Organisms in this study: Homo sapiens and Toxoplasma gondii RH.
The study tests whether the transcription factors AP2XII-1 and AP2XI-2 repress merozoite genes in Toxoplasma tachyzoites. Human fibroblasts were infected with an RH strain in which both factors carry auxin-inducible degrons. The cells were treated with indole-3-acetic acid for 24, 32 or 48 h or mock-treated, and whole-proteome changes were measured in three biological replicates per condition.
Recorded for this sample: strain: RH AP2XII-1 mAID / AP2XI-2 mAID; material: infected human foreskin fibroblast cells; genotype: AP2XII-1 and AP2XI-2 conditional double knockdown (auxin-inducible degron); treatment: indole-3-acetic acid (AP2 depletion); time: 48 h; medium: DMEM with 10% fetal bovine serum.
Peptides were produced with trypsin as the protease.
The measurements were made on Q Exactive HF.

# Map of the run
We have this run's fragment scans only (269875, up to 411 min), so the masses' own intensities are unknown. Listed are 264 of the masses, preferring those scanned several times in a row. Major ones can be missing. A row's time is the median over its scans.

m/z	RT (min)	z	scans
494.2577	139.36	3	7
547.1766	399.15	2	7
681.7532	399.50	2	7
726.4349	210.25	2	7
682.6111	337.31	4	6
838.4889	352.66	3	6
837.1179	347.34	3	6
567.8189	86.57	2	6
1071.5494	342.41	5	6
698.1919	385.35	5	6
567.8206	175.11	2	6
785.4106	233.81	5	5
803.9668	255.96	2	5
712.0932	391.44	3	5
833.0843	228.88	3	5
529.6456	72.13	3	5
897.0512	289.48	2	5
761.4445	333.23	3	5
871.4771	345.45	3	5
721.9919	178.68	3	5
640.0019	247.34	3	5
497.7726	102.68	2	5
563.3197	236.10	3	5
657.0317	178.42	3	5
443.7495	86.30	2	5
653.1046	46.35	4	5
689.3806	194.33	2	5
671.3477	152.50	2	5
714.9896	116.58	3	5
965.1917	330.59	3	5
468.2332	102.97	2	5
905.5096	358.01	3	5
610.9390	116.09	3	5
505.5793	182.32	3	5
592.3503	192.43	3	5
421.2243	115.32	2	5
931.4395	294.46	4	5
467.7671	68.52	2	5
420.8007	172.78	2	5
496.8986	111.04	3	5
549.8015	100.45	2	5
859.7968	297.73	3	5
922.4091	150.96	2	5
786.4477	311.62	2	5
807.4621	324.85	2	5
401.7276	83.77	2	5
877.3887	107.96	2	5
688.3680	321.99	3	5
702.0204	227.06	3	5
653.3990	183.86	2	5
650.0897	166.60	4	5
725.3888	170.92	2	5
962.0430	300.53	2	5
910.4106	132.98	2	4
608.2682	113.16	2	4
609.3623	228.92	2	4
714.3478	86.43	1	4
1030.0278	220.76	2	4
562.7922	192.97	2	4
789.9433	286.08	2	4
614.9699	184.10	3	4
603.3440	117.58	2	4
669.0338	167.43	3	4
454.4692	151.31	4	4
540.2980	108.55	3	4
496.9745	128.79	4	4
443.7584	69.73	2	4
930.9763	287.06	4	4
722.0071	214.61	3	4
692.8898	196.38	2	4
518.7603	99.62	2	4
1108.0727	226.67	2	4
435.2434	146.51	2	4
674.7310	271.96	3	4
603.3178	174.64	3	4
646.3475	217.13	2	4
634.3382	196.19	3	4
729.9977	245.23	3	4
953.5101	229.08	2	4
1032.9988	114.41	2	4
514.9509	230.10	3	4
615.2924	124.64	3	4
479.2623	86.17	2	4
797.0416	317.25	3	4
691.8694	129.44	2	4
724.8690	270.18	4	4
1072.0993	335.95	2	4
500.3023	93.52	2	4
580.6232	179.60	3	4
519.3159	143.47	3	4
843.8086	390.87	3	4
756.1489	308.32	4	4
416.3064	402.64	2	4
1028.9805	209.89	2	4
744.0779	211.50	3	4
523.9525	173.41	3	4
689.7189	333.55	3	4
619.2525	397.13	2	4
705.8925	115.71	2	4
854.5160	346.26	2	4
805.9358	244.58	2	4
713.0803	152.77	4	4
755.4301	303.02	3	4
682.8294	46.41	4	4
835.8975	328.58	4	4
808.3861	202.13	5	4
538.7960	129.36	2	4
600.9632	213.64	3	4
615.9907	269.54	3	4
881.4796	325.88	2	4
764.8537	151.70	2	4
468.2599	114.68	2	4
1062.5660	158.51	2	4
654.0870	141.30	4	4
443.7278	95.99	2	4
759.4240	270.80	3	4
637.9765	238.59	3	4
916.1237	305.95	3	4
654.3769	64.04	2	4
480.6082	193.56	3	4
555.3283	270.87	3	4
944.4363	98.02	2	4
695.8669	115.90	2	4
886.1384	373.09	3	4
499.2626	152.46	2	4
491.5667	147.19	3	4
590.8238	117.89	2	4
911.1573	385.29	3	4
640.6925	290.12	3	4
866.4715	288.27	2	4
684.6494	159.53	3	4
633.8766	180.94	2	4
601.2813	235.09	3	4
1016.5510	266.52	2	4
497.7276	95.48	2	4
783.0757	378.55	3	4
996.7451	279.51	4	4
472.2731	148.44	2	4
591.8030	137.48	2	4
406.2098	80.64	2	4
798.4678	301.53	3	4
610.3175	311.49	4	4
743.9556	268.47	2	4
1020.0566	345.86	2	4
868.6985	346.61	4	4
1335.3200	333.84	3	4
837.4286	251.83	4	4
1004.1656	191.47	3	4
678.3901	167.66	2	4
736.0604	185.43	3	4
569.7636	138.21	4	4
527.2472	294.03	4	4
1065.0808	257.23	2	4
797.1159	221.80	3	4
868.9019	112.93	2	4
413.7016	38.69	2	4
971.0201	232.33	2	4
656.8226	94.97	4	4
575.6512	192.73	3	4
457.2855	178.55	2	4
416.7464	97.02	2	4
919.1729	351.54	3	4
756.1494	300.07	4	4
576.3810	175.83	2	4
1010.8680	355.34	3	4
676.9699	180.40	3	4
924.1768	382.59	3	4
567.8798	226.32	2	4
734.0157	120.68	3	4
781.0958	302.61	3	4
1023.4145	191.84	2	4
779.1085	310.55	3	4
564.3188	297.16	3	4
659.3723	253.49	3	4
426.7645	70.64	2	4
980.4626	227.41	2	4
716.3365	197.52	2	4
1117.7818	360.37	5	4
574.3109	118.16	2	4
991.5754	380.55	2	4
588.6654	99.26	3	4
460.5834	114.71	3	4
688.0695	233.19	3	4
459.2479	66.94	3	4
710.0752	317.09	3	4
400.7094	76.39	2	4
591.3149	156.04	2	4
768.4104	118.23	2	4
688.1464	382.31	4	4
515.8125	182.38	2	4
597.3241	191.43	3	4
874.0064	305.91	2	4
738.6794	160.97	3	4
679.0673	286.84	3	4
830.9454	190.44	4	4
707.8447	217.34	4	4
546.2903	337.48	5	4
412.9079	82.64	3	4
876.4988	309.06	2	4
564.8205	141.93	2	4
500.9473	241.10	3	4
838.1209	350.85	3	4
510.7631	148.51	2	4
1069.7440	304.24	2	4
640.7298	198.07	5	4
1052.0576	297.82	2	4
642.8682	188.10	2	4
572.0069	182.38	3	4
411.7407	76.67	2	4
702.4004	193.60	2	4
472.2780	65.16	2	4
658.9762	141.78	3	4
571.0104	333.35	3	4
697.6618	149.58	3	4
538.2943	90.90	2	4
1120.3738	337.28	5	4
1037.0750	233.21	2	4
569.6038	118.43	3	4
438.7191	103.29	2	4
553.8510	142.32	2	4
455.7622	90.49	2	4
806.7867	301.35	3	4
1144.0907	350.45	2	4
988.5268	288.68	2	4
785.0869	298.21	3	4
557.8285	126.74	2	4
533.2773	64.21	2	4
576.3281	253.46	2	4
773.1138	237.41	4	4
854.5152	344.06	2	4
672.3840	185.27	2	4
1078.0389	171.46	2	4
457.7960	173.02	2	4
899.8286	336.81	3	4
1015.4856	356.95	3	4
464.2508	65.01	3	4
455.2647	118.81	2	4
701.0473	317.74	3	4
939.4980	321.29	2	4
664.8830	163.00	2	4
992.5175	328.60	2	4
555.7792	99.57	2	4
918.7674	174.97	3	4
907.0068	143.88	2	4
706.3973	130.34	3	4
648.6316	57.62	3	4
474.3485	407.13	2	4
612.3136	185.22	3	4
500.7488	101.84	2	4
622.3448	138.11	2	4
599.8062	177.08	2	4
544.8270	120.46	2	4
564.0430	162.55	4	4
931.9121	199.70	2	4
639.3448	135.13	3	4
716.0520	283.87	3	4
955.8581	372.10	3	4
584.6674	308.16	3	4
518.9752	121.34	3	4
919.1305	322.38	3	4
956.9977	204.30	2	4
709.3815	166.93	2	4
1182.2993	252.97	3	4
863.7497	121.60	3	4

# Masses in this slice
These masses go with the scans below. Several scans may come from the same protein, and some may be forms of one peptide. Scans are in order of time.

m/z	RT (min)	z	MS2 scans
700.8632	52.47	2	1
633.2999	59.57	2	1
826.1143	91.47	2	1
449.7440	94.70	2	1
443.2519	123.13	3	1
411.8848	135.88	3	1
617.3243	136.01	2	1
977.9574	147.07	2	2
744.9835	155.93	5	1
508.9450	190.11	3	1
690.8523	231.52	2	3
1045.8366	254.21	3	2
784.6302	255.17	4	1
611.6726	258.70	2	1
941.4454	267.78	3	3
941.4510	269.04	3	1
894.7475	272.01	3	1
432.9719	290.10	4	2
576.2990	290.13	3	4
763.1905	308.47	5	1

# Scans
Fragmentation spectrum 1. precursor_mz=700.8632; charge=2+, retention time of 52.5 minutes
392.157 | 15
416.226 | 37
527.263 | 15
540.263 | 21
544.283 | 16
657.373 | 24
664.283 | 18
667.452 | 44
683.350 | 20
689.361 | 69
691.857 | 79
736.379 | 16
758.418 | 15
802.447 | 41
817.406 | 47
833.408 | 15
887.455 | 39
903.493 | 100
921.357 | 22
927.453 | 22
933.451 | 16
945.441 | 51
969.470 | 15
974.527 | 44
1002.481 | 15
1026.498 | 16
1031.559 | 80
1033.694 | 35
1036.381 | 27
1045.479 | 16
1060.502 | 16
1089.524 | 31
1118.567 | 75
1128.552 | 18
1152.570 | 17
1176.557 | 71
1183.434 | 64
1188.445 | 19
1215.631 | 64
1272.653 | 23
Leading candidate: QGPSGATISQEGIR
Estimated confidence: 0.99
Annotation:
392.157 | 15 (unassigned)
416.226 | 37 (unassigned)
527.263 | 15 (unassigned)
540.263 | 21 (unassigned)
544.283 | 16 (unassigned)
657.373 | 24 (unassigned)
664.283 | 18 (unassigned)
667.452 | 44 (unassigned)
683.350 | 20 (unassigned)
689.361 | 69 (y6)
691.857 | 79 (parent-H2O++)
736.379 | 16 (unassigned)
758.418 | 15 (unassigned)
802.447 | 41 (y7)
817.406 | 47 (unassigned)
833.408 | 15 (unassigned)
887.455 | 39 (unassigned)
903.493 | 100 (y8)
921.357 | 22 (unassigned)
927.453 | 22 (b10)
933.451 | 16 (unassigned)
945.441 | 51 (unassigned)
969.470 | 15 (unassigned)
974.527 | 44 (y9)
1002.481 | 15 (unassigned)
1026.498 | 16 (unassigned)
1031.559 | 80 (y10)
1033.694 | 35 (unassigned)
1036.381 | 27 (unassigned)
1045.479 | 16 (unassigned)
1060.502 | 16 (unassigned)
1089.524 | 31 (unassigned)
1118.567 | 75 (y11)
1128.552 | 18 (unassigned)
1152.570 | 17 (unassigned)
1176.557 | 71 (unassigned)
1183.434 | 64 (unassigned)
1188.445 | 19 (unassigned)
1215.631 | 64 (y12)
1272.653 | 23 (y13)

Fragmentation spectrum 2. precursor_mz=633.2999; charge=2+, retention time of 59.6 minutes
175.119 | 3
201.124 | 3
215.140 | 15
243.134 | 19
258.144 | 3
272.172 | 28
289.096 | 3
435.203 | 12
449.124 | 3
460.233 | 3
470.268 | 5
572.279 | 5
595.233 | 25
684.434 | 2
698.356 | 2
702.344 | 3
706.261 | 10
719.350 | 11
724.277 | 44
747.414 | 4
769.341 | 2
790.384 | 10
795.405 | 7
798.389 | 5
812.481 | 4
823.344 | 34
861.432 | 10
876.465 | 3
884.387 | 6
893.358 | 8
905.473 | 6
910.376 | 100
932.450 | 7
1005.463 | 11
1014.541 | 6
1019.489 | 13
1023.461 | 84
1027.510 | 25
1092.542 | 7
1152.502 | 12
Leading candidate: LELSVEC[+57.0215]C[+57.0215]QK
Estimated confidence: 0.99
Annotation:
175.119 | 3 (unassigned)
201.124 | 3 (int LS)
215.140 | 15 (a2)
243.134 | 19 (b2)
258.144 | 3 (y2-NH3)
272.172 | 28 (unassigned)
289.096 | 3 (int C[+57.0215]Q)
435.203 | 12 (y3)
449.124 | 3 (int C[+57.0215]C[+57.0215]Q)
460.233 | 3 (unassigned)
470.268 | 5 (unassigned)
572.279 | 5 (unassigned)
595.233 | 25 (y4)
684.434 | 2 (unassigned)
698.356 | 2 (unassigned)
702.344 | 3 (unassigned)
706.261 | 10 (y5-H2O)
719.350 | 11 (unassigned)
724.277 | 44 (y5)
747.414 | 4 (unassigned)
769.341 | 2 (unassigned)
790.384 | 10 (unassigned)
795.405 | 7 (unassigned)
798.389 | 5 (unassigned)
812.481 | 4 (unassigned)
823.344 | 34 (y6)
861.432 | 10 (unassigned)
876.465 | 3 (unassigned)
884.387 | 6 (unassigned)
893.358 | 8 (y7-NH3)
905.473 | 6 (unassigned)
910.376 | 100 (y7)
932.450 | 7 (unassigned)
1005.463 | 11 (unassigned)
1014.541 | 6 (unassigned)
1019.489 | 13 (unassigned)
1023.461 | 84 (y8)
1027.510 | 25 (unassigned)
1092.542 | 7 (unassigned)
1152.502 | 12 (y9)

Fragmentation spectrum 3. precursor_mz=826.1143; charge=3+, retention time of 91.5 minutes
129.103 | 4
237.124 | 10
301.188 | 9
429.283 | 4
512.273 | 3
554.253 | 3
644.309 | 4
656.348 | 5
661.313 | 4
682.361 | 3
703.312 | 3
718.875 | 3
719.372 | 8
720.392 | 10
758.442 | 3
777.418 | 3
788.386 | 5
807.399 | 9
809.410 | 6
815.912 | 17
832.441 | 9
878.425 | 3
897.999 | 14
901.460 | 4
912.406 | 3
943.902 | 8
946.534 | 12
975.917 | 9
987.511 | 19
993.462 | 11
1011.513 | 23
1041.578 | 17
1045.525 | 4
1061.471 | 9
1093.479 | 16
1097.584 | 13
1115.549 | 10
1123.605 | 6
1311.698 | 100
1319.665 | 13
Leading candidate: TYQSTVLELKPVQGGDESIKPGK as its M+2 isotope
Estimated confidence: 0.90
Annotation:
129.103 | 4 (y1-H2O)
237.124 | 10 (a2)
301.188 | 9 (y3)
429.283 | 4 (y4)
512.273 | 3 (unassigned)
554.253 | 3 (unassigned)
644.309 | 4 (unassigned)
656.348 | 5 (y13++)
661.313 | 4 (unassigned)
682.361 | 3 (unassigned)
703.312 | 3 (unassigned)
718.875 | 3 (unassigned)
719.372 | 8 (unassigned)
720.392 | 10 (y14++)
758.442 | 3 (y7)
777.418 | 3 (unassigned)
788.386 | 5 (unassigned)
807.399 | 9 (unassigned)
809.410 | 6 (unassigned)
815.912 | 17 (unassigned)
832.441 | 9 (unassigned)
878.425 | 3 (unassigned)
897.999 | 14 (y17++)
901.460 | 4 (unassigned)
912.406 | 3 (unassigned)
943.902 | 8 (unassigned)
946.534 | 12 (unassigned)
975.917 | 9 (unassigned)
987.511 | 19 (y10)
993.462 | 11 (unassigned)
1011.513 | 23 (unassigned)
1041.578 | 17 (y20++)
1045.525 | 4 (unassigned)
1061.471 | 9 (unassigned)
1093.479 | 16 (unassigned)
1097.584 | 13 (unassigned)
1115.549 | 10 (unassigned)
1123.605 | 6 (unassigned)
1311.698 | 100 (y13)
1319.665 | 13 (unassigned)

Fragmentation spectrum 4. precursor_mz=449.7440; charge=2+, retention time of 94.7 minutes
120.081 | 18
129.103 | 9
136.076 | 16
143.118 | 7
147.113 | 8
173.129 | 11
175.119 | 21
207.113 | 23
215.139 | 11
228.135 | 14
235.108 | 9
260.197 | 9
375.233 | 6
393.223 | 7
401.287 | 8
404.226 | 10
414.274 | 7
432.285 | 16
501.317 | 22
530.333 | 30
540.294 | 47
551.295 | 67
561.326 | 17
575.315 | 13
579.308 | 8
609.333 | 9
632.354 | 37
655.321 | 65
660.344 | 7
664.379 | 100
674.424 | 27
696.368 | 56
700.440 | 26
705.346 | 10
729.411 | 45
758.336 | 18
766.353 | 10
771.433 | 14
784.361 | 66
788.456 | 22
Leading candidate: SFLFQTR
Estimated confidence: 0.98
Annotation:
120.081 | 18 (Imm-F)
129.103 | 9 (unassigned)
136.076 | 16 (unassigned)
143.118 | 7 (unassigned)
147.113 | 8 (unassigned)
173.129 | 11 (unassigned)
175.119 | 21 (y1)
207.113 | 23 (a2)
215.139 | 11 (unassigned)
228.135 | 14 (unassigned)
235.108 | 9 (b2)
260.197 | 9 (unassigned)
375.233 | 6 (unassigned)
393.223 | 7 (unassigned)
401.287 | 8 (unassigned)
404.226 | 10 (y3)
414.274 | 7 (unassigned)
432.285 | 16 (unassigned)
501.317 | 22 (unassigned)
530.333 | 30 (unassigned)
540.294 | 47 (unassigned)
551.295 | 67 (y4)
561.326 | 17 (unassigned)
575.315 | 13 (unassigned)
579.308 | 8 (unassigned)
609.333 | 9 (unassigned)
632.354 | 37 (unassigned)
655.321 | 65 (unassigned)
660.344 | 7 (unassigned)
664.379 | 100 (y5)
674.424 | 27 (unassigned)
696.368 | 56 (unassigned)
700.440 | 26 (unassigned)
705.346 | 10 (unassigned)
729.411 | 45 (unassigned)
758.336 | 18 (unassigned)
766.353 | 10 (unassigned)
771.433 | 14 (unassigned)
784.361 | 66 (unassigned)
788.456 | 22 (unassigned)
Another precursor seems to contribute: LEDFFAR, charge 2, m/z 449.23; its peaks: y3 393.223, y4 540.294, y5 655.321, y6 784.361

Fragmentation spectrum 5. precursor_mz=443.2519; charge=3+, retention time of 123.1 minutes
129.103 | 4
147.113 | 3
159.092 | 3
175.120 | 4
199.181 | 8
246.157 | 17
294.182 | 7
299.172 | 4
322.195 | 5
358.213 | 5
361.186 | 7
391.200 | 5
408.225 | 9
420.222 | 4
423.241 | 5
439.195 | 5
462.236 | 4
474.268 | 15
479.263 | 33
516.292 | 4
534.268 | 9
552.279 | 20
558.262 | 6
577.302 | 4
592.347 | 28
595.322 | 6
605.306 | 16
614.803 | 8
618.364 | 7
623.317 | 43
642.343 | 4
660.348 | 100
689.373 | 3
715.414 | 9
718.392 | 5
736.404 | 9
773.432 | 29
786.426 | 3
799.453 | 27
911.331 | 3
Leading candidate: ALHTEALLANFK
Estimated confidence: 0.99
Annotation:
129.103 | 4 (y1-H2O)
147.113 | 3 (y1)
159.092 | 3 (unassigned)
175.120 | 4 (unassigned)
199.181 | 8 (unassigned)
246.157 | 17 (unassigned)
294.182 | 7 (y2)
299.172 | 4 (int LAN)
322.195 | 5 (unassigned)
358.213 | 5 (unassigned)
361.186 | 7 (unassigned)
391.200 | 5 (y3-NH3)
408.225 | 9 (y3)
420.222 | 4 (unassigned)
423.241 | 5 (b4)
439.195 | 5 (int HTEA)
462.236 | 4 (y4-NH3)
474.268 | 15 (unassigned)
479.263 | 33 (y4)
516.292 | 4 (unassigned)
534.268 | 9 (b5-H2O)
552.279 | 20 (b5)
558.262 | 6 (unassigned)
577.302 | 4 (unassigned)
592.347 | 28 (y5)
595.322 | 6 (a6)
605.306 | 16 (b6-H2O)
614.803 | 8 (unassigned)
618.364 | 7 (unassigned)
623.317 | 43 (b6)
642.343 | 4 (unassigned)
660.348 | 100 (unassigned)
689.373 | 3 (unassigned)
715.414 | 9 (unassigned)
718.392 | 5 (b7-H2O)
736.404 | 9 (b7)
773.432 | 29 (unassigned)
786.426 | 3 (unassigned)
799.453 | 27 (unassigned)
911.331 | 3 (unassigned)

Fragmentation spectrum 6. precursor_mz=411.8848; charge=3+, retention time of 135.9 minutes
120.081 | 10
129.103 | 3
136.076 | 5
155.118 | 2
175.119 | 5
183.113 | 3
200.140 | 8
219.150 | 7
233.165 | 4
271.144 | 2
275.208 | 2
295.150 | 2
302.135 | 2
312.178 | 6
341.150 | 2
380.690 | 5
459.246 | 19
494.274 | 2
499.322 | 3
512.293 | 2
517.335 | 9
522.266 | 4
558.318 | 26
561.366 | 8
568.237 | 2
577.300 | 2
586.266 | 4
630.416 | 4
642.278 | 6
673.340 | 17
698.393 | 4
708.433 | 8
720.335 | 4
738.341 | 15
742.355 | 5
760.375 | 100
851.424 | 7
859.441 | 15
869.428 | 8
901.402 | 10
Leading candidate: NLFVSDVFHR
Estimated confidence: 0.99
Annotation:
120.081 | 10 (Imm-F)
129.103 | 3 (unassigned)
136.076 | 5 (unassigned)
155.118 | 2 (unassigned)
175.119 | 5 (y1)
183.113 | 3 (unassigned)
200.140 | 8 (a2)
219.150 | 7 (unassigned)
233.165 | 4 (unassigned)
271.144 | 2 (y4-NH3++)
275.208 | 2 (unassigned)
295.150 | 2 (y2-NH3)
302.135 | 2 (int VSD)
312.178 | 6 (y2)
341.150 | 2 (unassigned)
380.690 | 5 (y6++)
459.246 | 19 (y3)
494.274 | 2 (unassigned)
499.322 | 3 (unassigned)
512.293 | 2 (unassigned)
517.335 | 9 (unassigned)
522.266 | 4 (unassigned)
558.318 | 26 (y4)
561.366 | 8 (unassigned)
568.237 | 2 (unassigned)
577.300 | 2 (unassigned)
586.266 | 4 (unassigned)
630.416 | 4 (unassigned)
642.278 | 6 (unassigned)
673.340 | 17 (y5)
698.393 | 4 (unassigned)
708.433 | 8 (unassigned)
720.335 | 4 (unassigned)
738.341 | 15 (unassigned)
742.355 | 5 (unassigned)
760.375 | 100 (y6)
851.424 | 7 (unassigned)
859.441 | 15 (y7)
869.428 | 8 (unassigned)
901.402 | 10 (unassigned)

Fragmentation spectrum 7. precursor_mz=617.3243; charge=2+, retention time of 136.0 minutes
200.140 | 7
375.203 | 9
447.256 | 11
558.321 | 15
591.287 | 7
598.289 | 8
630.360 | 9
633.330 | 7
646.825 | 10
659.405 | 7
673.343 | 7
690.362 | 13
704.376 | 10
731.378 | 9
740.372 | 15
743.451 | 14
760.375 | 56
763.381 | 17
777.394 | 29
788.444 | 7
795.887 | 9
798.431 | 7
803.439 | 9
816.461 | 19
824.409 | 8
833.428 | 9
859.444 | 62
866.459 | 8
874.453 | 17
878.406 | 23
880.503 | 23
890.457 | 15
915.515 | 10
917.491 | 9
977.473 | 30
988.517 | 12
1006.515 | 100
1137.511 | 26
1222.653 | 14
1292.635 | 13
Same neutral mass as scan 6, at another charge and at about the same time. The peaks in common include that scan's y4, y5, y6 and y7.
Leading candidate: NLFVSDVFHR
Estimated confidence: 0.99
Annotation:
200.140 | 7 (a2)
375.203 | 9 (b3)
447.256 | 11 (unassigned)
558.321 | 15 (y4)
591.287 | 7 (unassigned)
598.289 | 8 (unassigned)
630.360 | 9 (unassigned)
633.330 | 7 (unassigned)
646.825 | 10 (unassigned)
659.405 | 7 (unassigned)
673.343 | 7 (y5)
690.362 | 13 (unassigned)
704.376 | 10 (unassigned)
731.378 | 9 (unassigned)
740.372 | 15 (unassigned)
743.451 | 14 (unassigned)
760.375 | 56 (y6)
763.381 | 17 (unassigned)
777.394 | 29 (unassigned)
788.444 | 7 (unassigned)
795.887 | 9 (unassigned)
798.431 | 7 (unassigned)
803.439 | 9 (unassigned)
816.461 | 19 (unassigned)
824.409 | 8 (unassigned)
833.428 | 9 (unassigned)
859.444 | 62 (y7)
866.459 | 8 (unassigned)
874.453 | 17 (unassigned)
878.406 | 23 (unassigned)
880.503 | 23 (unassigned)
890.457 | 15 (unassigned)
915.515 | 10 (unassigned)
917.491 | 9 (unassigned)
977.473 | 30 (unassigned)
988.517 | 12 (unassigned)
1006.515 | 100 (y8)
1137.511 | 26 (unassigned)
1222.653 | 14 (unassigned)
1292.635 | 13 (unassigned)

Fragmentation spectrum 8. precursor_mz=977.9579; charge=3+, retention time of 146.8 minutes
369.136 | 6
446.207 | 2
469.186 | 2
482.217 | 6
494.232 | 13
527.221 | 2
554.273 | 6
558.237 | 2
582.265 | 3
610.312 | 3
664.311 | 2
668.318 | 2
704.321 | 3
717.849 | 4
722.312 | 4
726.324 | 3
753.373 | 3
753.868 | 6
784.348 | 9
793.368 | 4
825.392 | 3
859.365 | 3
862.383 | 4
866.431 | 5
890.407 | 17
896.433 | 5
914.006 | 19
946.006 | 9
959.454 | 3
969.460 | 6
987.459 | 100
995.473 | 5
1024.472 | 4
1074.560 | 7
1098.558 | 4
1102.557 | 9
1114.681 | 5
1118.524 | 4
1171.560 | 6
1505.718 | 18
Leading candidate: none found

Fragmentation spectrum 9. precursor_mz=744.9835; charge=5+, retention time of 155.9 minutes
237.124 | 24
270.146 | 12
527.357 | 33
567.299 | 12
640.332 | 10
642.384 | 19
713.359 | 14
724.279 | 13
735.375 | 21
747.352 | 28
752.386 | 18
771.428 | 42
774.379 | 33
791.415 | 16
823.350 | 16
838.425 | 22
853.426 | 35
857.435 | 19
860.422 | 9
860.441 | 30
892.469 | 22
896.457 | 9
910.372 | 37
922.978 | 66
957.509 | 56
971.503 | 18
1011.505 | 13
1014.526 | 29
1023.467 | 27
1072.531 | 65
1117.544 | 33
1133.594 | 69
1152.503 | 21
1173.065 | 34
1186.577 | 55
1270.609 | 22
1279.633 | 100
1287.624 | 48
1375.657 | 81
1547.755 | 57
Against scan 2, this peptide measures about 2455.30 Da heavier. Shared peaks include scan 2's y5, y6, y7, y8 and y9.
Leading candidate: TYQSTVLELKPVQGGDESIKPGKLELSVEC[+57.0215]C[+57.0215]QK
Estimated confidence: 0.90
Annotation:
237.124 | 24 (a2)
270.146 | 12 (unassigned)
527.357 | 33 (unassigned)
567.299 | 12 (unassigned)
640.332 | 10 (unassigned)
642.384 | 19 (unassigned)
713.359 | 14 (unassigned)
724.279 | 13 (y5)
735.375 | 21 (unassigned)
747.352 | 28 (unassigned)
752.386 | 18 (unassigned)
771.428 | 42 (unassigned)
774.379 | 33 (y13++)
791.415 | 16 (unassigned)
823.350 | 16 (y6)
838.425 | 22 (y14++)
853.426 | 35 (y23+++)
857.435 | 19 (unassigned)
860.422 | 9 (unassigned)
860.441 | 30 (unassigned)
892.469 | 22 (unassigned)
896.457 | 9 (unassigned)
910.372 | 37 (y7)
922.978 | 66 (unassigned)
957.509 | 56 (unassigned)
971.503 | 18 (unassigned)
1011.505 | 13 (unassigned)
1014.526 | 29 (y27+++)
1023.467 | 27 (y8)
1072.531 | 65 (unassigned)
1117.544 | 33 (y20++)
1133.594 | 69 (unassigned)
1152.503 | 21 (y9)
1173.065 | 34 (y21-NH3++)
1186.577 | 55 (unassigned)
1270.609 | 22 (y23-H2O++)
1279.633 | 100 (y23++)
1287.624 | 48 (unassigned)
1375.657 | 81 (y11-H2O)
1547.755 | 57 (y13)
Another precursor seems to contribute: SLTNDWEDPLAVK, charge 2, m/z 744.37; its peaks: y5 527.357, y6 642.384, y7 771.428, y8 957.509, y9 1072.531, y10 1186.577, y11 1287.624

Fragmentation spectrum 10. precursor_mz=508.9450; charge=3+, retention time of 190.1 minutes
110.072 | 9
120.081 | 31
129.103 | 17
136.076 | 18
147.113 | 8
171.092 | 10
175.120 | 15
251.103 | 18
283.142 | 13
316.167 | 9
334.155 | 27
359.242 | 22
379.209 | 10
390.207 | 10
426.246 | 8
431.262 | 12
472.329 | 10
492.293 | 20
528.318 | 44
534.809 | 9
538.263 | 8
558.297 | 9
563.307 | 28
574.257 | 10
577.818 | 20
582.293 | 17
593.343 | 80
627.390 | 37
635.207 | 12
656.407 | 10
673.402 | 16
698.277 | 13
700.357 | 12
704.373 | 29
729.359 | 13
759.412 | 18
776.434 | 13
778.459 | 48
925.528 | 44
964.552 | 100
Leading candidate: QEISAAFK[+57.0215]TLFGR
Estimated confidence: 0.90
Annotation:
110.072 | 9 (unassigned)
120.081 | 31 (Imm-F)
129.103 | 17 (unassigned)
136.076 | 18 (unassigned)
147.113 | 8 (unassigned)
171.092 | 10 (unassigned)
175.120 | 15 (y1)
251.103 | 18 (unassigned)
283.142 | 13 (unassigned)
316.167 | 9 (unassigned)
334.155 | 27 (unassigned)
359.242 | 22 (unassigned)
379.209 | 10 (y3)
390.207 | 10 (unassigned)
426.246 | 8 (unassigned)
431.262 | 12 (unassigned)
472.329 | 10 (unassigned)
492.293 | 20 (y4)
528.318 | 44 (unassigned)
534.809 | 9 (unassigned)
538.263 | 8 (unassigned)
558.297 | 9 (unassigned)
563.307 | 28 (unassigned)
574.257 | 10 (unassigned)
577.818 | 20 (y10++)
582.293 | 17 (b6-H2O)
593.343 | 80 (y5)
627.390 | 37 (unassigned)
635.207 | 12 (unassigned)
656.407 | 10 (unassigned)
673.402 | 16 (unassigned)
698.277 | 13 (unassigned)
700.357 | 12 (unassigned)
704.373 | 29 (unassigned)
729.359 | 13 (b7-H2O)
759.412 | 18 (unassigned)
776.434 | 13 (unassigned)
778.459 | 48 (y6)
925.528 | 44 (y7)
964.552 | 100 (unassigned)

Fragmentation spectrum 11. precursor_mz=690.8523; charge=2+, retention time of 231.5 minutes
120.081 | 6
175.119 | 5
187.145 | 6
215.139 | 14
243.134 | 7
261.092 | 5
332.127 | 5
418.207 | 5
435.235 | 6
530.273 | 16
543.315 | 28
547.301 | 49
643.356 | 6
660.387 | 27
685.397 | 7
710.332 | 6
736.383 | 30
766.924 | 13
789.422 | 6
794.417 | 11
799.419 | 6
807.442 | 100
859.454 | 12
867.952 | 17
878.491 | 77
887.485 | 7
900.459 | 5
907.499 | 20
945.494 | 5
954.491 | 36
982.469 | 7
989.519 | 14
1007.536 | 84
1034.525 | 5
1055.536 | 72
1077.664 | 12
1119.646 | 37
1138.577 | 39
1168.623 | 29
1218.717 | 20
Leading candidate: ELMEAFLPQFR
Estimated confidence: 0.99
Annotation:
120.081 | 6 (Imm-F)
175.119 | 5 (y1)
187.145 | 6 (unassigned)
215.139 | 14 (a2)
243.134 | 7 (b2)
261.092 | 5 (int ME)
332.127 | 5 (int MEA)
418.207 | 5 (unassigned)
435.235 | 6 (unassigned)
530.273 | 16 (y4-NH3)
543.315 | 28 (unassigned)
547.301 | 49 (y4)
643.356 | 6 (y5-NH3)
660.387 | 27 (y5)
685.397 | 7 (unassigned)
710.332 | 6 (unassigned)
736.383 | 30 (unassigned)
766.924 | 13 (unassigned)
789.422 | 6 (unassigned)
794.417 | 11 (unassigned)
799.419 | 6 (unassigned)
807.442 | 100 (unassigned)
859.454 | 12 (unassigned)
867.952 | 17 (unassigned)
878.491 | 77 (y7)
887.485 | 7 (unassigned)
900.459 | 5 (unassigned)
907.499 | 20 (unassigned)
945.494 | 5 (unassigned)
954.491 | 36 (unassigned)
982.469 | 7 (unassigned)
989.519 | 14 (y8-H2O)
1007.536 | 84 (y8)
1034.525 | 5 (unassigned)
1055.536 | 72 (unassigned)
1077.664 | 12 (unassigned)
1119.646 | 37 (unassigned)
1138.577 | 39 (y9)
1168.623 | 29 (unassigned)
1218.717 | 20 (unassigned)
Another precursor seems to contribute: GC[+57.0215]ATFLAQVIVLNHPGEIK, charge 3, m/z 689.71; its peaks: y5 543.315, y7 794.417, y8 907.499, y11 1218.717

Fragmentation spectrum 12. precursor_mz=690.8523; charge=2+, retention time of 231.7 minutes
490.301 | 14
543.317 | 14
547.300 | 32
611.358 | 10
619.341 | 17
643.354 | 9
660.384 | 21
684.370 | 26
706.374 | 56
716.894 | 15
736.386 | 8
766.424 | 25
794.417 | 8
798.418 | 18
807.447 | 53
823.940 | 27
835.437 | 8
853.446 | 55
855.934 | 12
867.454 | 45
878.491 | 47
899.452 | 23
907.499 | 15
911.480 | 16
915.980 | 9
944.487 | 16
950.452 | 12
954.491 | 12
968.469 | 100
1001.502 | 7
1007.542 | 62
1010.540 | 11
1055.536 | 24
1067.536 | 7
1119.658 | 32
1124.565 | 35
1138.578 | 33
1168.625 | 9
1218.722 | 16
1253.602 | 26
Same precursor as scan 11 and at about the same time. Recurring here: scan 11's y4, y5, y7, y8 and y9.
Leading candidate: ELMEAFLPQFR
Estimated confidence: 0.99
Annotation:
490.301 | 14 (unassigned)
543.317 | 14 (unassigned)
547.300 | 32 (y4)
611.358 | 10 (unassigned)
619.341 | 17 (unassigned)
643.354 | 9 (y5-NH3)
660.384 | 21 (y5)
684.370 | 26 (unassigned)
706.374 | 56 (unassigned)
716.894 | 15 (unassigned)
736.386 | 8 (unassigned)
766.424 | 25 (unassigned)
794.417 | 8 (unassigned)
798.418 | 18 (unassigned)
807.447 | 53 (y6)
823.940 | 27 (unassigned)
835.437 | 8 (unassigned)
853.446 | 55 (unassigned)
855.934 | 12 (unassigned)
867.454 | 45 (unassigned)
878.491 | 47 (y7)
899.452 | 23 (unassigned)
907.499 | 15 (unassigned)
911.480 | 16 (unassigned)
915.980 | 9 (unassigned)
944.487 | 16 (unassigned)
950.452 | 12 (unassigned)
954.491 | 12 (unassigned)
968.469 | 100 (unassigned)
1001.502 | 7 (unassigned)
1007.542 | 62 (y8)
1010.540 | 11 (unassigned)
1055.536 | 24 (unassigned)
1067.536 | 7 (unassigned)
1119.658 | 32 (unassigned)
1124.565 | 35 (unassigned)
1138.578 | 33 (y9)
1168.625 | 9 (unassigned)
1218.722 | 16 (unassigned)
1253.602 | 26 (unassigned)
Another precursor seems to contribute: GC[+57.0215]ATFLAQVIVLNHPGEIK, charge 3, m/z 689.71; its peaks: y5 543.317, y7 794.417, y8 907.499, y10 1119.658, y11 1218.722

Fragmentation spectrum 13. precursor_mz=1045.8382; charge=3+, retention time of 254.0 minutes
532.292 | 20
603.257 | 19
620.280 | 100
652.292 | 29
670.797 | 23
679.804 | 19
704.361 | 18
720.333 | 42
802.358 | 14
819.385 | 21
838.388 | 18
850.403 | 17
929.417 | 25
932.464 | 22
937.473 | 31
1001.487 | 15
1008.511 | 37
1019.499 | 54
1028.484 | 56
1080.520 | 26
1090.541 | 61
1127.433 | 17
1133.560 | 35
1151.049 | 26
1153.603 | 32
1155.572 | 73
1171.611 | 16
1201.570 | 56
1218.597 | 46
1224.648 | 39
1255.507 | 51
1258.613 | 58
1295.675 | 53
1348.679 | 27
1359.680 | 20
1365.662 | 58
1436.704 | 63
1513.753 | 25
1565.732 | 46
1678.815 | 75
Leading candidate: NHGPDVPPDVQDSVLEAFQASLDDEKNKA
Estimated confidence: 0.99
Annotation:
532.292 | 20 (unassigned)
603.257 | 19 (b6-NH3)
620.280 | 100 (b6)
652.292 | 29 (int PPDVQD)
670.797 | 23 (b13-H2O++)
679.804 | 19 (b13++)
704.361 | 18 (y6)
720.333 | 42 (b14-H2O++)
802.358 | 14 (y7-NH3)
819.385 | 21 (y7)
838.388 | 18 (unassigned)
850.403 | 17 (b16++)
929.417 | 25 (b9)
932.464 | 22 (y8)
937.473 | 31 (unassigned)
1001.487 | 15 (y9-H2O)
1008.511 | 37 (unassigned)
1019.499 | 54 (y9)
1028.484 | 56 (b10)
1080.520 | 26 (unassigned)
1090.541 | 61 (y10)
1127.433 | 17 (unassigned)
1133.560 | 35 (unassigned)
1151.049 | 26 (unassigned)
1153.603 | 32 (unassigned)
1155.572 | 73 (unassigned)
1171.611 | 16 (unassigned)
1201.570 | 56 (y11-NH3)
1218.597 | 46 (y11)
1224.648 | 39 (unassigned)
1255.507 | 51 (unassigned)
1258.613 | 58 (y23++)
1295.675 | 53 (unassigned)
1348.679 | 27 (unassigned)
1359.680 | 20 (unassigned)
1365.662 | 58 (y12)
1436.704 | 63 (y13)
1513.753 | 25 (unassigned)
1565.732 | 46 (y14)
1678.815 | 75 (y15)

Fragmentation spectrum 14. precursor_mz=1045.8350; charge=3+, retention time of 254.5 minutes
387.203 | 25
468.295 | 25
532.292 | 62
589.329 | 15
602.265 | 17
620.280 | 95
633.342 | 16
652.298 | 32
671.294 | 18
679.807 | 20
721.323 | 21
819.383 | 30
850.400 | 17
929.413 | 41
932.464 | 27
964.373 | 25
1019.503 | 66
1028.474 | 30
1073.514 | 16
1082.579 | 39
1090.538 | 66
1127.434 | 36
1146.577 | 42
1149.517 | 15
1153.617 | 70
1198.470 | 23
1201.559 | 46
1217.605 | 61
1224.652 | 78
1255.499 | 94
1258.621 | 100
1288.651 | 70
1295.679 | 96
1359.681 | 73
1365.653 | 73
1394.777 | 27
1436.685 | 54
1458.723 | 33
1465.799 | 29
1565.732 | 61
Same precursor as scan 13. Shared peaks include scan 13's y7, y8, y9, y10, y12, y13, y14 and y23++.
Leading candidate: NHGPDVPPDVQDSVLEAFQASLDDEKNKA
Estimated confidence: 0.90
Annotation:
387.203 | 25 (unassigned)
468.295 | 25 (unassigned)
532.292 | 62 (unassigned)
589.329 | 15 (y5)
602.265 | 17 (b6-H2O)
620.280 | 95 (b6)
633.342 | 16 (unassigned)
652.298 | 32 (int PPDVQD)
671.294 | 18 (b13-NH3++)
679.807 | 20 (b13++)
721.323 | 21 (unassigned)
819.383 | 30 (y7)
850.400 | 17 (b16++)
929.413 | 41 (b9)
932.464 | 27 (y8)
964.373 | 25 (unassigned)
1019.503 | 66 (y9)
1028.474 | 30 (b10)
1073.514 | 16 (y10-NH3)
1082.579 | 39 (unassigned)
1090.538 | 66 (y10)
1127.434 | 36 (unassigned)
1146.577 | 42 (unassigned)
1149.517 | 15 (unassigned)
1153.617 | 70 (unassigned)
1198.470 | 23 (unassigned)
1201.559 | 46 (y11-NH3)
1217.605 | 61 (unassigned)
1224.652 | 78 (unassigned)
1255.499 | 94 (unassigned)
1258.621 | 100 (y23++)
1288.651 | 70 (unassigned)
1295.679 | 96 (unassigned)
1359.681 | 73 (unassigned)
1365.653 | 73 (y12)
1394.777 | 27 (unassigned)
1436.685 | 54 (y13)
1458.723 | 33 (unassigned)
1465.799 | 29 (unassigned)
1565.732 | 61 (y14)

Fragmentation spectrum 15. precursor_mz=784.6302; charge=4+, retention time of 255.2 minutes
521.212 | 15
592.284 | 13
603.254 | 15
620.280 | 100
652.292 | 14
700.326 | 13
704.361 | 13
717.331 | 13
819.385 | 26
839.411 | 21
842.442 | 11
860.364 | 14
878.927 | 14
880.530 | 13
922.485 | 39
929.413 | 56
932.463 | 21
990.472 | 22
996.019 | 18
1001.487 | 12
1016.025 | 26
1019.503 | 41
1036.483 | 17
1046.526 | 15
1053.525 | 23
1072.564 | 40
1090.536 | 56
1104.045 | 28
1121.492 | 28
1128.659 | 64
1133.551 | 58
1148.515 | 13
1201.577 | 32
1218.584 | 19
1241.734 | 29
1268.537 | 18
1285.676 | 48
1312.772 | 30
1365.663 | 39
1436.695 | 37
The same neutral mass as scan 13, in a different charge state. Recurring here: that scan's y6, y7, y8, y9, y10, y11, y12 and y13.
Leading candidate: NHGPDVPPDVQDSVLEAFQASLDDEKNKA
Estimated confidence: 0.90
Annotation:
521.212 | 15 (b5)
592.284 | 13 (a6)
603.254 | 15 (b6-NH3)
620.280 | 100 (b6)
652.292 | 14 (int PPDVQD)
700.326 | 13 (unassigned)
704.361 | 13 (y6)
717.331 | 13 (b7)
819.385 | 26 (y7)
839.411 | 21 (y23+++)
842.442 | 11 (unassigned)
860.364 | 14 (unassigned)
878.927 | 14 (unassigned)
880.530 | 13 (unassigned)
922.485 | 39 (unassigned)
929.413 | 56 (b9)
932.463 | 21 (y8)
990.472 | 22 (y18++)
996.019 | 18 (unassigned)
1001.487 | 12 (y9-H2O)
1016.025 | 26 (unassigned)
1019.503 | 41 (y9)
1036.483 | 17 (unassigned)
1046.526 | 15 (unassigned)
1053.525 | 23 (unassigned)
1072.564 | 40 (unassigned)
1090.536 | 56 (y10)
1104.045 | 28 (y20++)
1121.492 | 28 (unassigned)
1128.659 | 64 (unassigned)
1133.551 | 58 (unassigned)
1148.515 | 13 (unassigned)
1201.577 | 32 (y11-NH3)
1218.584 | 19 (y11)
1241.734 | 29 (unassigned)
1268.537 | 18 (unassigned)
1285.676 | 48 (unassigned)
1312.772 | 30 (unassigned)
1365.663 | 39 (y12)
1436.695 | 37 (y13)

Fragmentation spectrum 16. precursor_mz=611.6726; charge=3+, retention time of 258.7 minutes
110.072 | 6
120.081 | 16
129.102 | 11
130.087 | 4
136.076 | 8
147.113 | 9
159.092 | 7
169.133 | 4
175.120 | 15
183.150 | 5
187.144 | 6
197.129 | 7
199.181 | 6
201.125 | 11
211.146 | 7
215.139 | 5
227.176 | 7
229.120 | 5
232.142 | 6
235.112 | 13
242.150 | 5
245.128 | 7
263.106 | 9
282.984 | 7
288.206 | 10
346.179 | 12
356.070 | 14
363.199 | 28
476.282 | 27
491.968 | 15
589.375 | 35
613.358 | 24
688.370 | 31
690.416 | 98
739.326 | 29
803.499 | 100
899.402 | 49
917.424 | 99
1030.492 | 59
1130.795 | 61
Leading candidate: KGLGTDEESILTLLTSR
Estimated confidence: 0.90
Annotation:
110.072 | 6 (unassigned)
120.081 | 16 (unassigned)
129.102 | 11 (unassigned)
130.087 | 4 (unassigned)
136.076 | 8 (unassigned)
147.113 | 9 (unassigned)
159.092 | 7 (unassigned)
169.133 | 4 (unassigned)
175.120 | 15 (y1)
183.150 | 5 (unassigned)
187.144 | 6 (int LT-CO)
197.129 | 7 (int LT-H2O)
199.181 | 6 (int IL-CO)
201.125 | 11 (int SI)
211.146 | 7 (unassigned)
215.139 | 5 (int LT)
227.176 | 7 (int IL)
229.120 | 5 (unassigned)
232.142 | 6 (unassigned)
235.112 | 13 (unassigned)
242.150 | 5 (unassigned)
245.128 | 7 (y2-NH3)
263.106 | 9 (unassigned)
282.984 | 7 (unassigned)
288.206 | 10 (unassigned)
346.179 | 12 (y3-NH3)
356.070 | 14 (unassigned)
363.199 | 28 (y3)
476.282 | 27 (y4)
491.968 | 15 (unassigned)
589.375 | 35 (y5)
613.358 | 24 (unassigned)
688.370 | 31 (unassigned)
690.416 | 98 (y6)
739.326 | 29 (unassigned)
803.499 | 100 (y7)
899.402 | 49 (b9-H2O)
917.424 | 99 (b9)
1030.492 | 59 (b10)
1130.795 | 61 (unassigned)

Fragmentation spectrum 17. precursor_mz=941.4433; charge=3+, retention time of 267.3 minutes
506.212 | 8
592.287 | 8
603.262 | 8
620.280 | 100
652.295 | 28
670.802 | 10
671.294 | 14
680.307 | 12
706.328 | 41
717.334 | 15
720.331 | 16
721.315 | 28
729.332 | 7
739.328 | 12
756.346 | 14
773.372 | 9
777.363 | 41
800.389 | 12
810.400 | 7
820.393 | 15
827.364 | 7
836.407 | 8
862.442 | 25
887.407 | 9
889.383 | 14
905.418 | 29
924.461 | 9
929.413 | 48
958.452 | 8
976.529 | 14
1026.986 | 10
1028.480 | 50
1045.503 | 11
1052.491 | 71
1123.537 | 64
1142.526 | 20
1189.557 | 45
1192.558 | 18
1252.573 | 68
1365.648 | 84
Relative to scan 14, the neutral mass is about 313.18 Da lighter. Shared peaks include that scan's b6, b9 and b10. Shifted by that mass: that scan's y7 to 506.212 (y4 here), y9 to 706.328 (y6 here), y10 to 777.363 (y7 here), y12 to 1052.491 (y9 here), y14 to 1252.573 (y11 here).
Leading candidate: NHGPDVPPDVQDSVLEAFQASLDDEK
Estimated confidence: 0.90
Annotation:
506.212 | 8 (y4)
592.287 | 8 (a6)
603.262 | 8 (unassigned)
620.280 | 100 (b6)
652.295 | 28 (int PPDVQD)
670.802 | 10 (b13-H2O++)
671.294 | 14 (b13-NH3++)
680.307 | 12 (unassigned)
706.328 | 41 (y6)
717.334 | 15 (b7)
720.331 | 16 (b14-H2O++)
721.315 | 28 (unassigned)
729.332 | 7 (b14++)
739.328 | 12 (unassigned)
756.346 | 14 (unassigned)
773.372 | 9 (unassigned)
777.363 | 41 (y7)
800.389 | 12 (unassigned)
810.400 | 7 (unassigned)
820.393 | 15 (unassigned)
827.364 | 7 (unassigned)
836.407 | 8 (unassigned)
862.442 | 25 (unassigned)
887.407 | 9 (y8-H2O)
889.383 | 14 (unassigned)
905.418 | 29 (y8)
924.461 | 9 (unassigned)
929.413 | 48 (b9)
958.452 | 8 (unassigned)
976.529 | 14 (unassigned)
1026.986 | 10 (unassigned)
1028.480 | 50 (b10)
1045.503 | 11 (unassigned)
1052.491 | 71 (y9)
1123.537 | 64 (y10)
1142.526 | 20 (unassigned)
1189.557 | 45 (unassigned)
1192.558 | 18 (unassigned)
1252.573 | 68 (y11)
1365.648 | 84 (y12)

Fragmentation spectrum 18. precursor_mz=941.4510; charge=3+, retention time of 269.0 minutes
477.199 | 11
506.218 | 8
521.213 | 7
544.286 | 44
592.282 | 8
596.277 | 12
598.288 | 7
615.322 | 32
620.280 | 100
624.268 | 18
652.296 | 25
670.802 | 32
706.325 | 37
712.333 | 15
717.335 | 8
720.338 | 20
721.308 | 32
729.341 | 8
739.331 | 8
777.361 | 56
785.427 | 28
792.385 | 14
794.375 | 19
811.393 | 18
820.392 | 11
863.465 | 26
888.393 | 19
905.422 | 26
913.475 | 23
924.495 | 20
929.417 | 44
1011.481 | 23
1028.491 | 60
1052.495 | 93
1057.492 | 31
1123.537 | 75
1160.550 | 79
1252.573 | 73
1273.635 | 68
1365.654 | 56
The same precursor as scan 17, but 2 min later. Recurring here: scan 17's y4, y6, y7, y8, y9, y10, y11 and y12.
Leading candidate: NHGPDVPPDVQDSVLEAFQASLDDEK
Estimated confidence: 0.90
Annotation:
477.199 | 11 (unassigned)
506.218 | 8 (y4)
521.213 | 7 (b5)
544.286 | 44 (unassigned)
592.282 | 8 (a6)
596.277 | 12 (unassigned)
598.288 | 7 (unassigned)
615.322 | 32 (unassigned)
620.280 | 100 (b6)
624.268 | 18 (unassigned)
652.296 | 25 (int PPDVQD)
670.802 | 32 (b13-H2O++)
706.325 | 37 (y6)
712.333 | 15 (unassigned)
717.335 | 8 (b7)
720.338 | 20 (b14-H2O++)
721.308 | 32 (unassigned)
729.341 | 8 (b14++)
739.331 | 8 (unassigned)
777.361 | 56 (y7)
785.427 | 28 (unassigned)
792.385 | 14 (unassigned)
794.375 | 19 (unassigned)
811.393 | 18 (unassigned)
820.392 | 11 (unassigned)
863.465 | 26 (unassigned)
888.393 | 19 (y8-NH3)
905.422 | 26 (y8)
913.475 | 23 (unassigned)
924.495 | 20 (unassigned)
929.417 | 44 (b9)
1011.481 | 23 (unassigned)
1028.491 | 60 (b10)
1052.495 | 93 (y9)
1057.492 | 31 (unassigned)
1123.537 | 75 (y10)
1160.550 | 79 (unassigned)
1252.573 | 73 (y11)
1273.635 | 68 (unassigned)
1365.654 | 56 (y12)

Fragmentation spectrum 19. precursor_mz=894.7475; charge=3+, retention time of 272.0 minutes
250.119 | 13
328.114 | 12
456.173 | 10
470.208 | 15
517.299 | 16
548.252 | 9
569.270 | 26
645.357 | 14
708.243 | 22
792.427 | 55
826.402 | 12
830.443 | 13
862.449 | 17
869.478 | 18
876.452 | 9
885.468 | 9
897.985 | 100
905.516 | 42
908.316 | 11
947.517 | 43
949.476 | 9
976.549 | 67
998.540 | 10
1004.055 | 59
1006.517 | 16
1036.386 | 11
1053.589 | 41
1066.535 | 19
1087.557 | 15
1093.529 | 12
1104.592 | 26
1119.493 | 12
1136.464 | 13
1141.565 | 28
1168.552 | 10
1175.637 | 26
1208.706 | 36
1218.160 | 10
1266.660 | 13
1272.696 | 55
Leading candidate: DPDAGIDEAQVEQDAQALFQAGELK with an aluminium ion in place of three protons (+23.958 Da); the site is not settled
Estimated confidence: 0.90
Annotation:
250.119 | 13 (unassigned)
328.114 | 12 (b3)
456.173 | 10 (b5)
470.208 | 15 (unassigned)
517.299 | 16 (y5)
548.252 | 9 (unassigned)
569.270 | 26 (unassigned)
645.357 | 14 (y6)
708.243 | 22 (b7)
792.427 | 55 (y7)
826.402 | 12 (unassigned)
830.443 | 13 (unassigned)
862.449 | 17 (unassigned)
869.478 | 18 (unassigned)
876.452 | 9 (unassigned)
885.468 | 9 (unassigned)
897.985 | 100 (unassigned)
905.516 | 42 (y8)
908.316 | 11 (b9)
947.517 | 43 (unassigned)
949.476 | 9 (unassigned)
976.549 | 67 (y9)
998.540 | 10 (unassigned)
1004.055 | 59 (unassigned)
1006.517 | 16 (unassigned)
1036.386 | 11 (b10)
1053.589 | 41 (unassigned)
1066.535 | 19 (unassigned)
1087.557 | 15 (unassigned)
1093.529 | 12 (unassigned)
1104.592 | 26 (unassigned)
1119.493 | 12 (unassigned)
1136.464 | 13 (unassigned)
1141.565 | 28 (unassigned)
1168.552 | 10 (unassigned)
1175.637 | 26 (y11)
1208.706 | 36 (unassigned)
1218.160 | 10 (unassigned)
1266.660 | 13 (unassigned)
1272.696 | 55 (unassigned)

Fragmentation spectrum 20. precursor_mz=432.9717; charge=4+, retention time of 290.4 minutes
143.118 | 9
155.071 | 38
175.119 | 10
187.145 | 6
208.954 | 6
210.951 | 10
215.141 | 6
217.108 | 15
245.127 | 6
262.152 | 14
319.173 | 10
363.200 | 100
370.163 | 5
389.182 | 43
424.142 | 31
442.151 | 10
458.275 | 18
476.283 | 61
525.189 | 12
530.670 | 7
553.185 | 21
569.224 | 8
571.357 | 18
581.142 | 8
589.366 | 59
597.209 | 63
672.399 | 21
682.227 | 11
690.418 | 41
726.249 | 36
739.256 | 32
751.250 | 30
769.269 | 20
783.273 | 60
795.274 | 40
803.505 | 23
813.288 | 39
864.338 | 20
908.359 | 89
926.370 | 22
Relative to scan 16, the neutral mass is about 104.14 Da lighter. Recurring here: that scan's y1, y3, y4, y5, y6 and y7. Shifted by that mass: that scan's b9 to 813.288 (b8 here), b10 to 926.370 (b9 here).
Leading candidate: GLGTDEESILTLLTSR + an aluminium ion in place of three protons (+23.958 Da) (site open)
Estimated confidence: 0.90
Annotation:
143.118 | 9 (a2)
155.071 | 38 (unassigned)
175.119 | 10 (y1)
187.145 | 6 (int LT-CO)
208.954 | 6 (unassigned)
210.951 | 10 (unassigned)
215.141 | 6 (int LT)
217.108 | 15 (unassigned)
245.127 | 6 (y2-NH3)
262.152 | 14 (y2)
319.173 | 10 (unassigned)
363.200 | 100 (y3)
370.163 | 5 (unassigned)
389.182 | 43 (unassigned)
424.142 | 31 (unassigned)
442.151 | 10 (unassigned)
458.275 | 18 (y4-H2O)
476.283 | 61 (y4)
525.189 | 12 (unassigned)
530.670 | 7 (unassigned)
553.185 | 21 (unassigned)
569.224 | 8 (unassigned)
571.357 | 18 (y5-H2O)
581.142 | 8 (unassigned)
589.366 | 59 (y5)
597.209 | 63 (b6)
672.399 | 21 (y6-H2O)
682.227 | 11 (unassigned)
690.418 | 41 (y6)
726.249 | 36 (b7)
739.256 | 32 (unassigned)
751.250 | 30 (unassigned)
769.269 | 20 (unassigned)
783.273 | 60 (unassigned)
795.274 | 40 (b8-H2O)
803.505 | 23 (y7)
813.288 | 39 (b8)
864.338 | 20 (unassigned)
908.359 | 89 (b9-H2O)
926.370 | 22 (b9)

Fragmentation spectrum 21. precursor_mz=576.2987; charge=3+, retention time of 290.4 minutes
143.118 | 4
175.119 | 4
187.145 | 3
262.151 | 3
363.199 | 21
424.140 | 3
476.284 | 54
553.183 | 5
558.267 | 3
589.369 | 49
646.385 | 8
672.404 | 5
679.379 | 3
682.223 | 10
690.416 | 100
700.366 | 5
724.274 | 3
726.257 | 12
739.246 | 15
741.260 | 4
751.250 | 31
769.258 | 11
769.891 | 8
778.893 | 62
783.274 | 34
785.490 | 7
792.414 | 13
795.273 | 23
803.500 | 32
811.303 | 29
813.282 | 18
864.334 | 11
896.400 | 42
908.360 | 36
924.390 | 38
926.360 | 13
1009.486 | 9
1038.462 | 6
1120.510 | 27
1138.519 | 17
Relative to scan 20, this peptide measures about 1.98 Da lighter. Recurring here: scan 20's y1, y2, y3, y4, y5, y6 and y7. Shifted by that mass: scan 20's b7 to 724.274, b8 to 811.303, b9 to 924.390.
Leading candidate: GLGTDEESILTLLTSR and a sodium ion in place of a proton (+21.982 Da), position not fixed by the fragments
Estimated confidence: 0.90
Annotation:
143.118 | 4 (a2)
175.119 | 4 (y1)
187.145 | 3 (unassigned)
262.151 | 3 (y2)
363.199 | 21 (y3)
424.140 | 3 (unassigned)
476.284 | 54 (y4)
553.183 | 5 (unassigned)
558.267 | 3 (unassigned)
589.369 | 49 (y5)
646.385 | 8 (unassigned)
672.404 | 5 (y6-H2O)
679.379 | 3 (unassigned)
682.223 | 10 (unassigned)
690.416 | 100 (y6)
700.366 | 5 (unassigned)
724.274 | 3 (b7)
726.257 | 12 (unassigned)
739.246 | 15 (unassigned)
741.260 | 4 (unassigned)
751.250 | 31 (unassigned)
769.258 | 11 (unassigned)
769.891 | 8 (y14-H2O++)
778.893 | 62 (y14++)
783.274 | 34 (unassigned)
785.490 | 7 (y7-H2O)
792.414 | 13 (unassigned)
795.273 | 23 (unassigned)
803.500 | 32 (y7)
811.303 | 29 (b8)
813.282 | 18 (unassigned)
864.334 | 11 (unassigned)
896.400 | 42 (a9)
908.360 | 36 (unassigned)
924.390 | 38 (b9)
926.360 | 13 (unassigned)
1009.486 | 9 (unassigned)
1038.462 | 6 (unassigned)
1120.510 | 27 (b11-H2O)
1138.519 | 17 (b11)

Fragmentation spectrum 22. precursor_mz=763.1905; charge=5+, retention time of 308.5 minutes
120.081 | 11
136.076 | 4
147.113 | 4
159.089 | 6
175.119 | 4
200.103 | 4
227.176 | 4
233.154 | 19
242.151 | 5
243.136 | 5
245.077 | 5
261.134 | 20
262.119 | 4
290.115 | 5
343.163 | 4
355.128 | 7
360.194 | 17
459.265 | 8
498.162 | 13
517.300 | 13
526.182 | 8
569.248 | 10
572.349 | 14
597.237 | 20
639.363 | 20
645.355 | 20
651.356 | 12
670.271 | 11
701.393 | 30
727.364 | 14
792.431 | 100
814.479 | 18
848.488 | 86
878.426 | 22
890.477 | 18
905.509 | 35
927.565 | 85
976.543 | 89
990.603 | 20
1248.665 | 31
Compared with scan 19, the neutral mass is about 1129.70 Da heavier. Recurring here: scan 19's y5, y6, y7, y8 and y9.
Leading candidate: M[+15.9949]LVVLLQANRDPDAGIDEAQVEQDAQALFQAGELK
Estimated confidence: 0.90
Annotation:
120.081 | 11 (Imm-F)
136.076 | 4 (unassigned)
147.113 | 4 (y1)
159.089 | 6 (unassigned)
175.119 | 4 (unassigned)
200.103 | 4 (unassigned)
227.176 | 4 (unassigned)
233.154 | 19 (unassigned)
242.151 | 5 (int AGI)
243.136 | 5 (unassigned)
245.077 | 5 (unassigned)
261.134 | 20 (unassigned)
262.119 | 4 (unassigned)
290.115 | 5 (unassigned)
343.163 | 4 (unassigned)
355.128 | 7 (unassigned)
360.194 | 17 (b3)
459.265 | 8 (b4)
498.162 | 13 (unassigned)
517.300 | 13 (y5)
526.182 | 8 (unassigned)
569.248 | 10 (unassigned)
572.349 | 14 (b5)
597.237 | 20 (unassigned)
639.363 | 20 (unassigned)
645.355 | 20 (y6)
651.356 | 12 (unassigned)
670.271 | 11 (unassigned)
701.393 | 30 (unassigned)
727.364 | 14 (unassigned)
792.431 | 100 (y7)
814.479 | 18 (unassigned)
848.488 | 86 (unassigned)
878.426 | 22 (unassigned)
890.477 | 18 (unassigned)
905.509 | 35 (y8)
927.565 | 85 (unassigned)
976.543 | 89 (y9)
990.603 | 20 (unassigned)
1248.665 | 31 (unassigned)

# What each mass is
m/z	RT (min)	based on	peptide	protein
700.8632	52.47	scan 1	QGPSGATISQEGIR	Protease inhibitor PI1 (B6KTY7)
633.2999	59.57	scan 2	LELSVEC[+57.0215]C[+57.0215]QK	Uncharacterized protein (A0A0F7UV55)
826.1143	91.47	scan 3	TYQSTVLELKPVQGGDESIKPGK as its M+2 isotope	Uncharacterized protein (A0A0F7UV55)
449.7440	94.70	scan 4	SFLFQTR	Protease inhibitor PI1 (B6KTY7)
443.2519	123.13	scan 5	ALHTEALLANFK	Protease inhibitor PI1 (B6KTY7)
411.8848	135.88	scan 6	NLFVSDVFHR	Protease inhibitor PI1 (B6KTY7)
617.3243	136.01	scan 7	NLFVSDVFHR	Protease inhibitor PI1 (B6KTY7)
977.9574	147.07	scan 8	unlabelled	-
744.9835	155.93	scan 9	TYQSTVLELKPVQGGDESIKPGKLELSVEC[+57.0215]C[+57.0215]QK	Uncharacterized protein (A0A0F7UV55)
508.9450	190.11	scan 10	QEISAAFK[+57.0215]TLFGR	ANXA5
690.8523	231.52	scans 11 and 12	ELMEAFLPQFR	Protease inhibitor PI1 (B6KTY7)
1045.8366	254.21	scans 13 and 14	NHGPDVPPDVQDSVLEAFQASLDDEKNKA	Uncharacterized protein (A0A0F7UV55)
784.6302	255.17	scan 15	NHGPDVPPDVQDSVLEAFQASLDDEKNKA	Uncharacterized protein (A0A0F7UV55)
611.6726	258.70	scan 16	KGLGTDEESILTLLTSR	ANXA5
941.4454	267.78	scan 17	NHGPDVPPDVQDSVLEAFQASLDDEK	Uncharacterized protein (A0A0F7UV55)
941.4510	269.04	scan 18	NHGPDVPPDVQDSVLEAFQASLDDEK	Uncharacterized protein (A0A0F7UV55)
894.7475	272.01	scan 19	DPDAGIDEAQVEQDAQALFQAGELK and an aluminium ion in place of three protons (+23.958 Da), position not fixed by the fragments	ANXA5
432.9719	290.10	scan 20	GLGTDEESILTLLTSR plus an aluminium ion in place of three protons (+23.958 Da), site not determined	ANXA5
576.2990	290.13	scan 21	GLGTDEESILTLLTSR and a sodium ion in place of a proton (+21.982 Da), position not fixed by the fragments	ANXA5
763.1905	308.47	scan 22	M[+15.9949]LVVLLQANRDPDAGIDEAQVEQDAQALFQAGELK	ANXA5

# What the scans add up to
- Scans 1, 4, 5, 6, 7, 11 and 12: 5 peptides of Protease inhibitor PI1 (BN1205_007100, B6KTY7, Toxoplasma gondii). These scans cover residues 108-118, 127-138, 205-218, 346-355 and 394-400 of its 439 residues.
- Scans 2, 3, 9, 13, 14, 15, 17 and 18: 5 peptides of Uncharacterized protein (BN1205_049160, A0A0F7UV55, Toxoplasma gondii). These scans cover residues 162-223 of its 223 residues.
- Scans 10, 16, 19, 20, 21 and 22: 5 peptides of Annexin A5 (ANXA5, P08758, Homo sapiens). These scans cover residues 29-45, 51-63 and 152-186 of its 320 residues.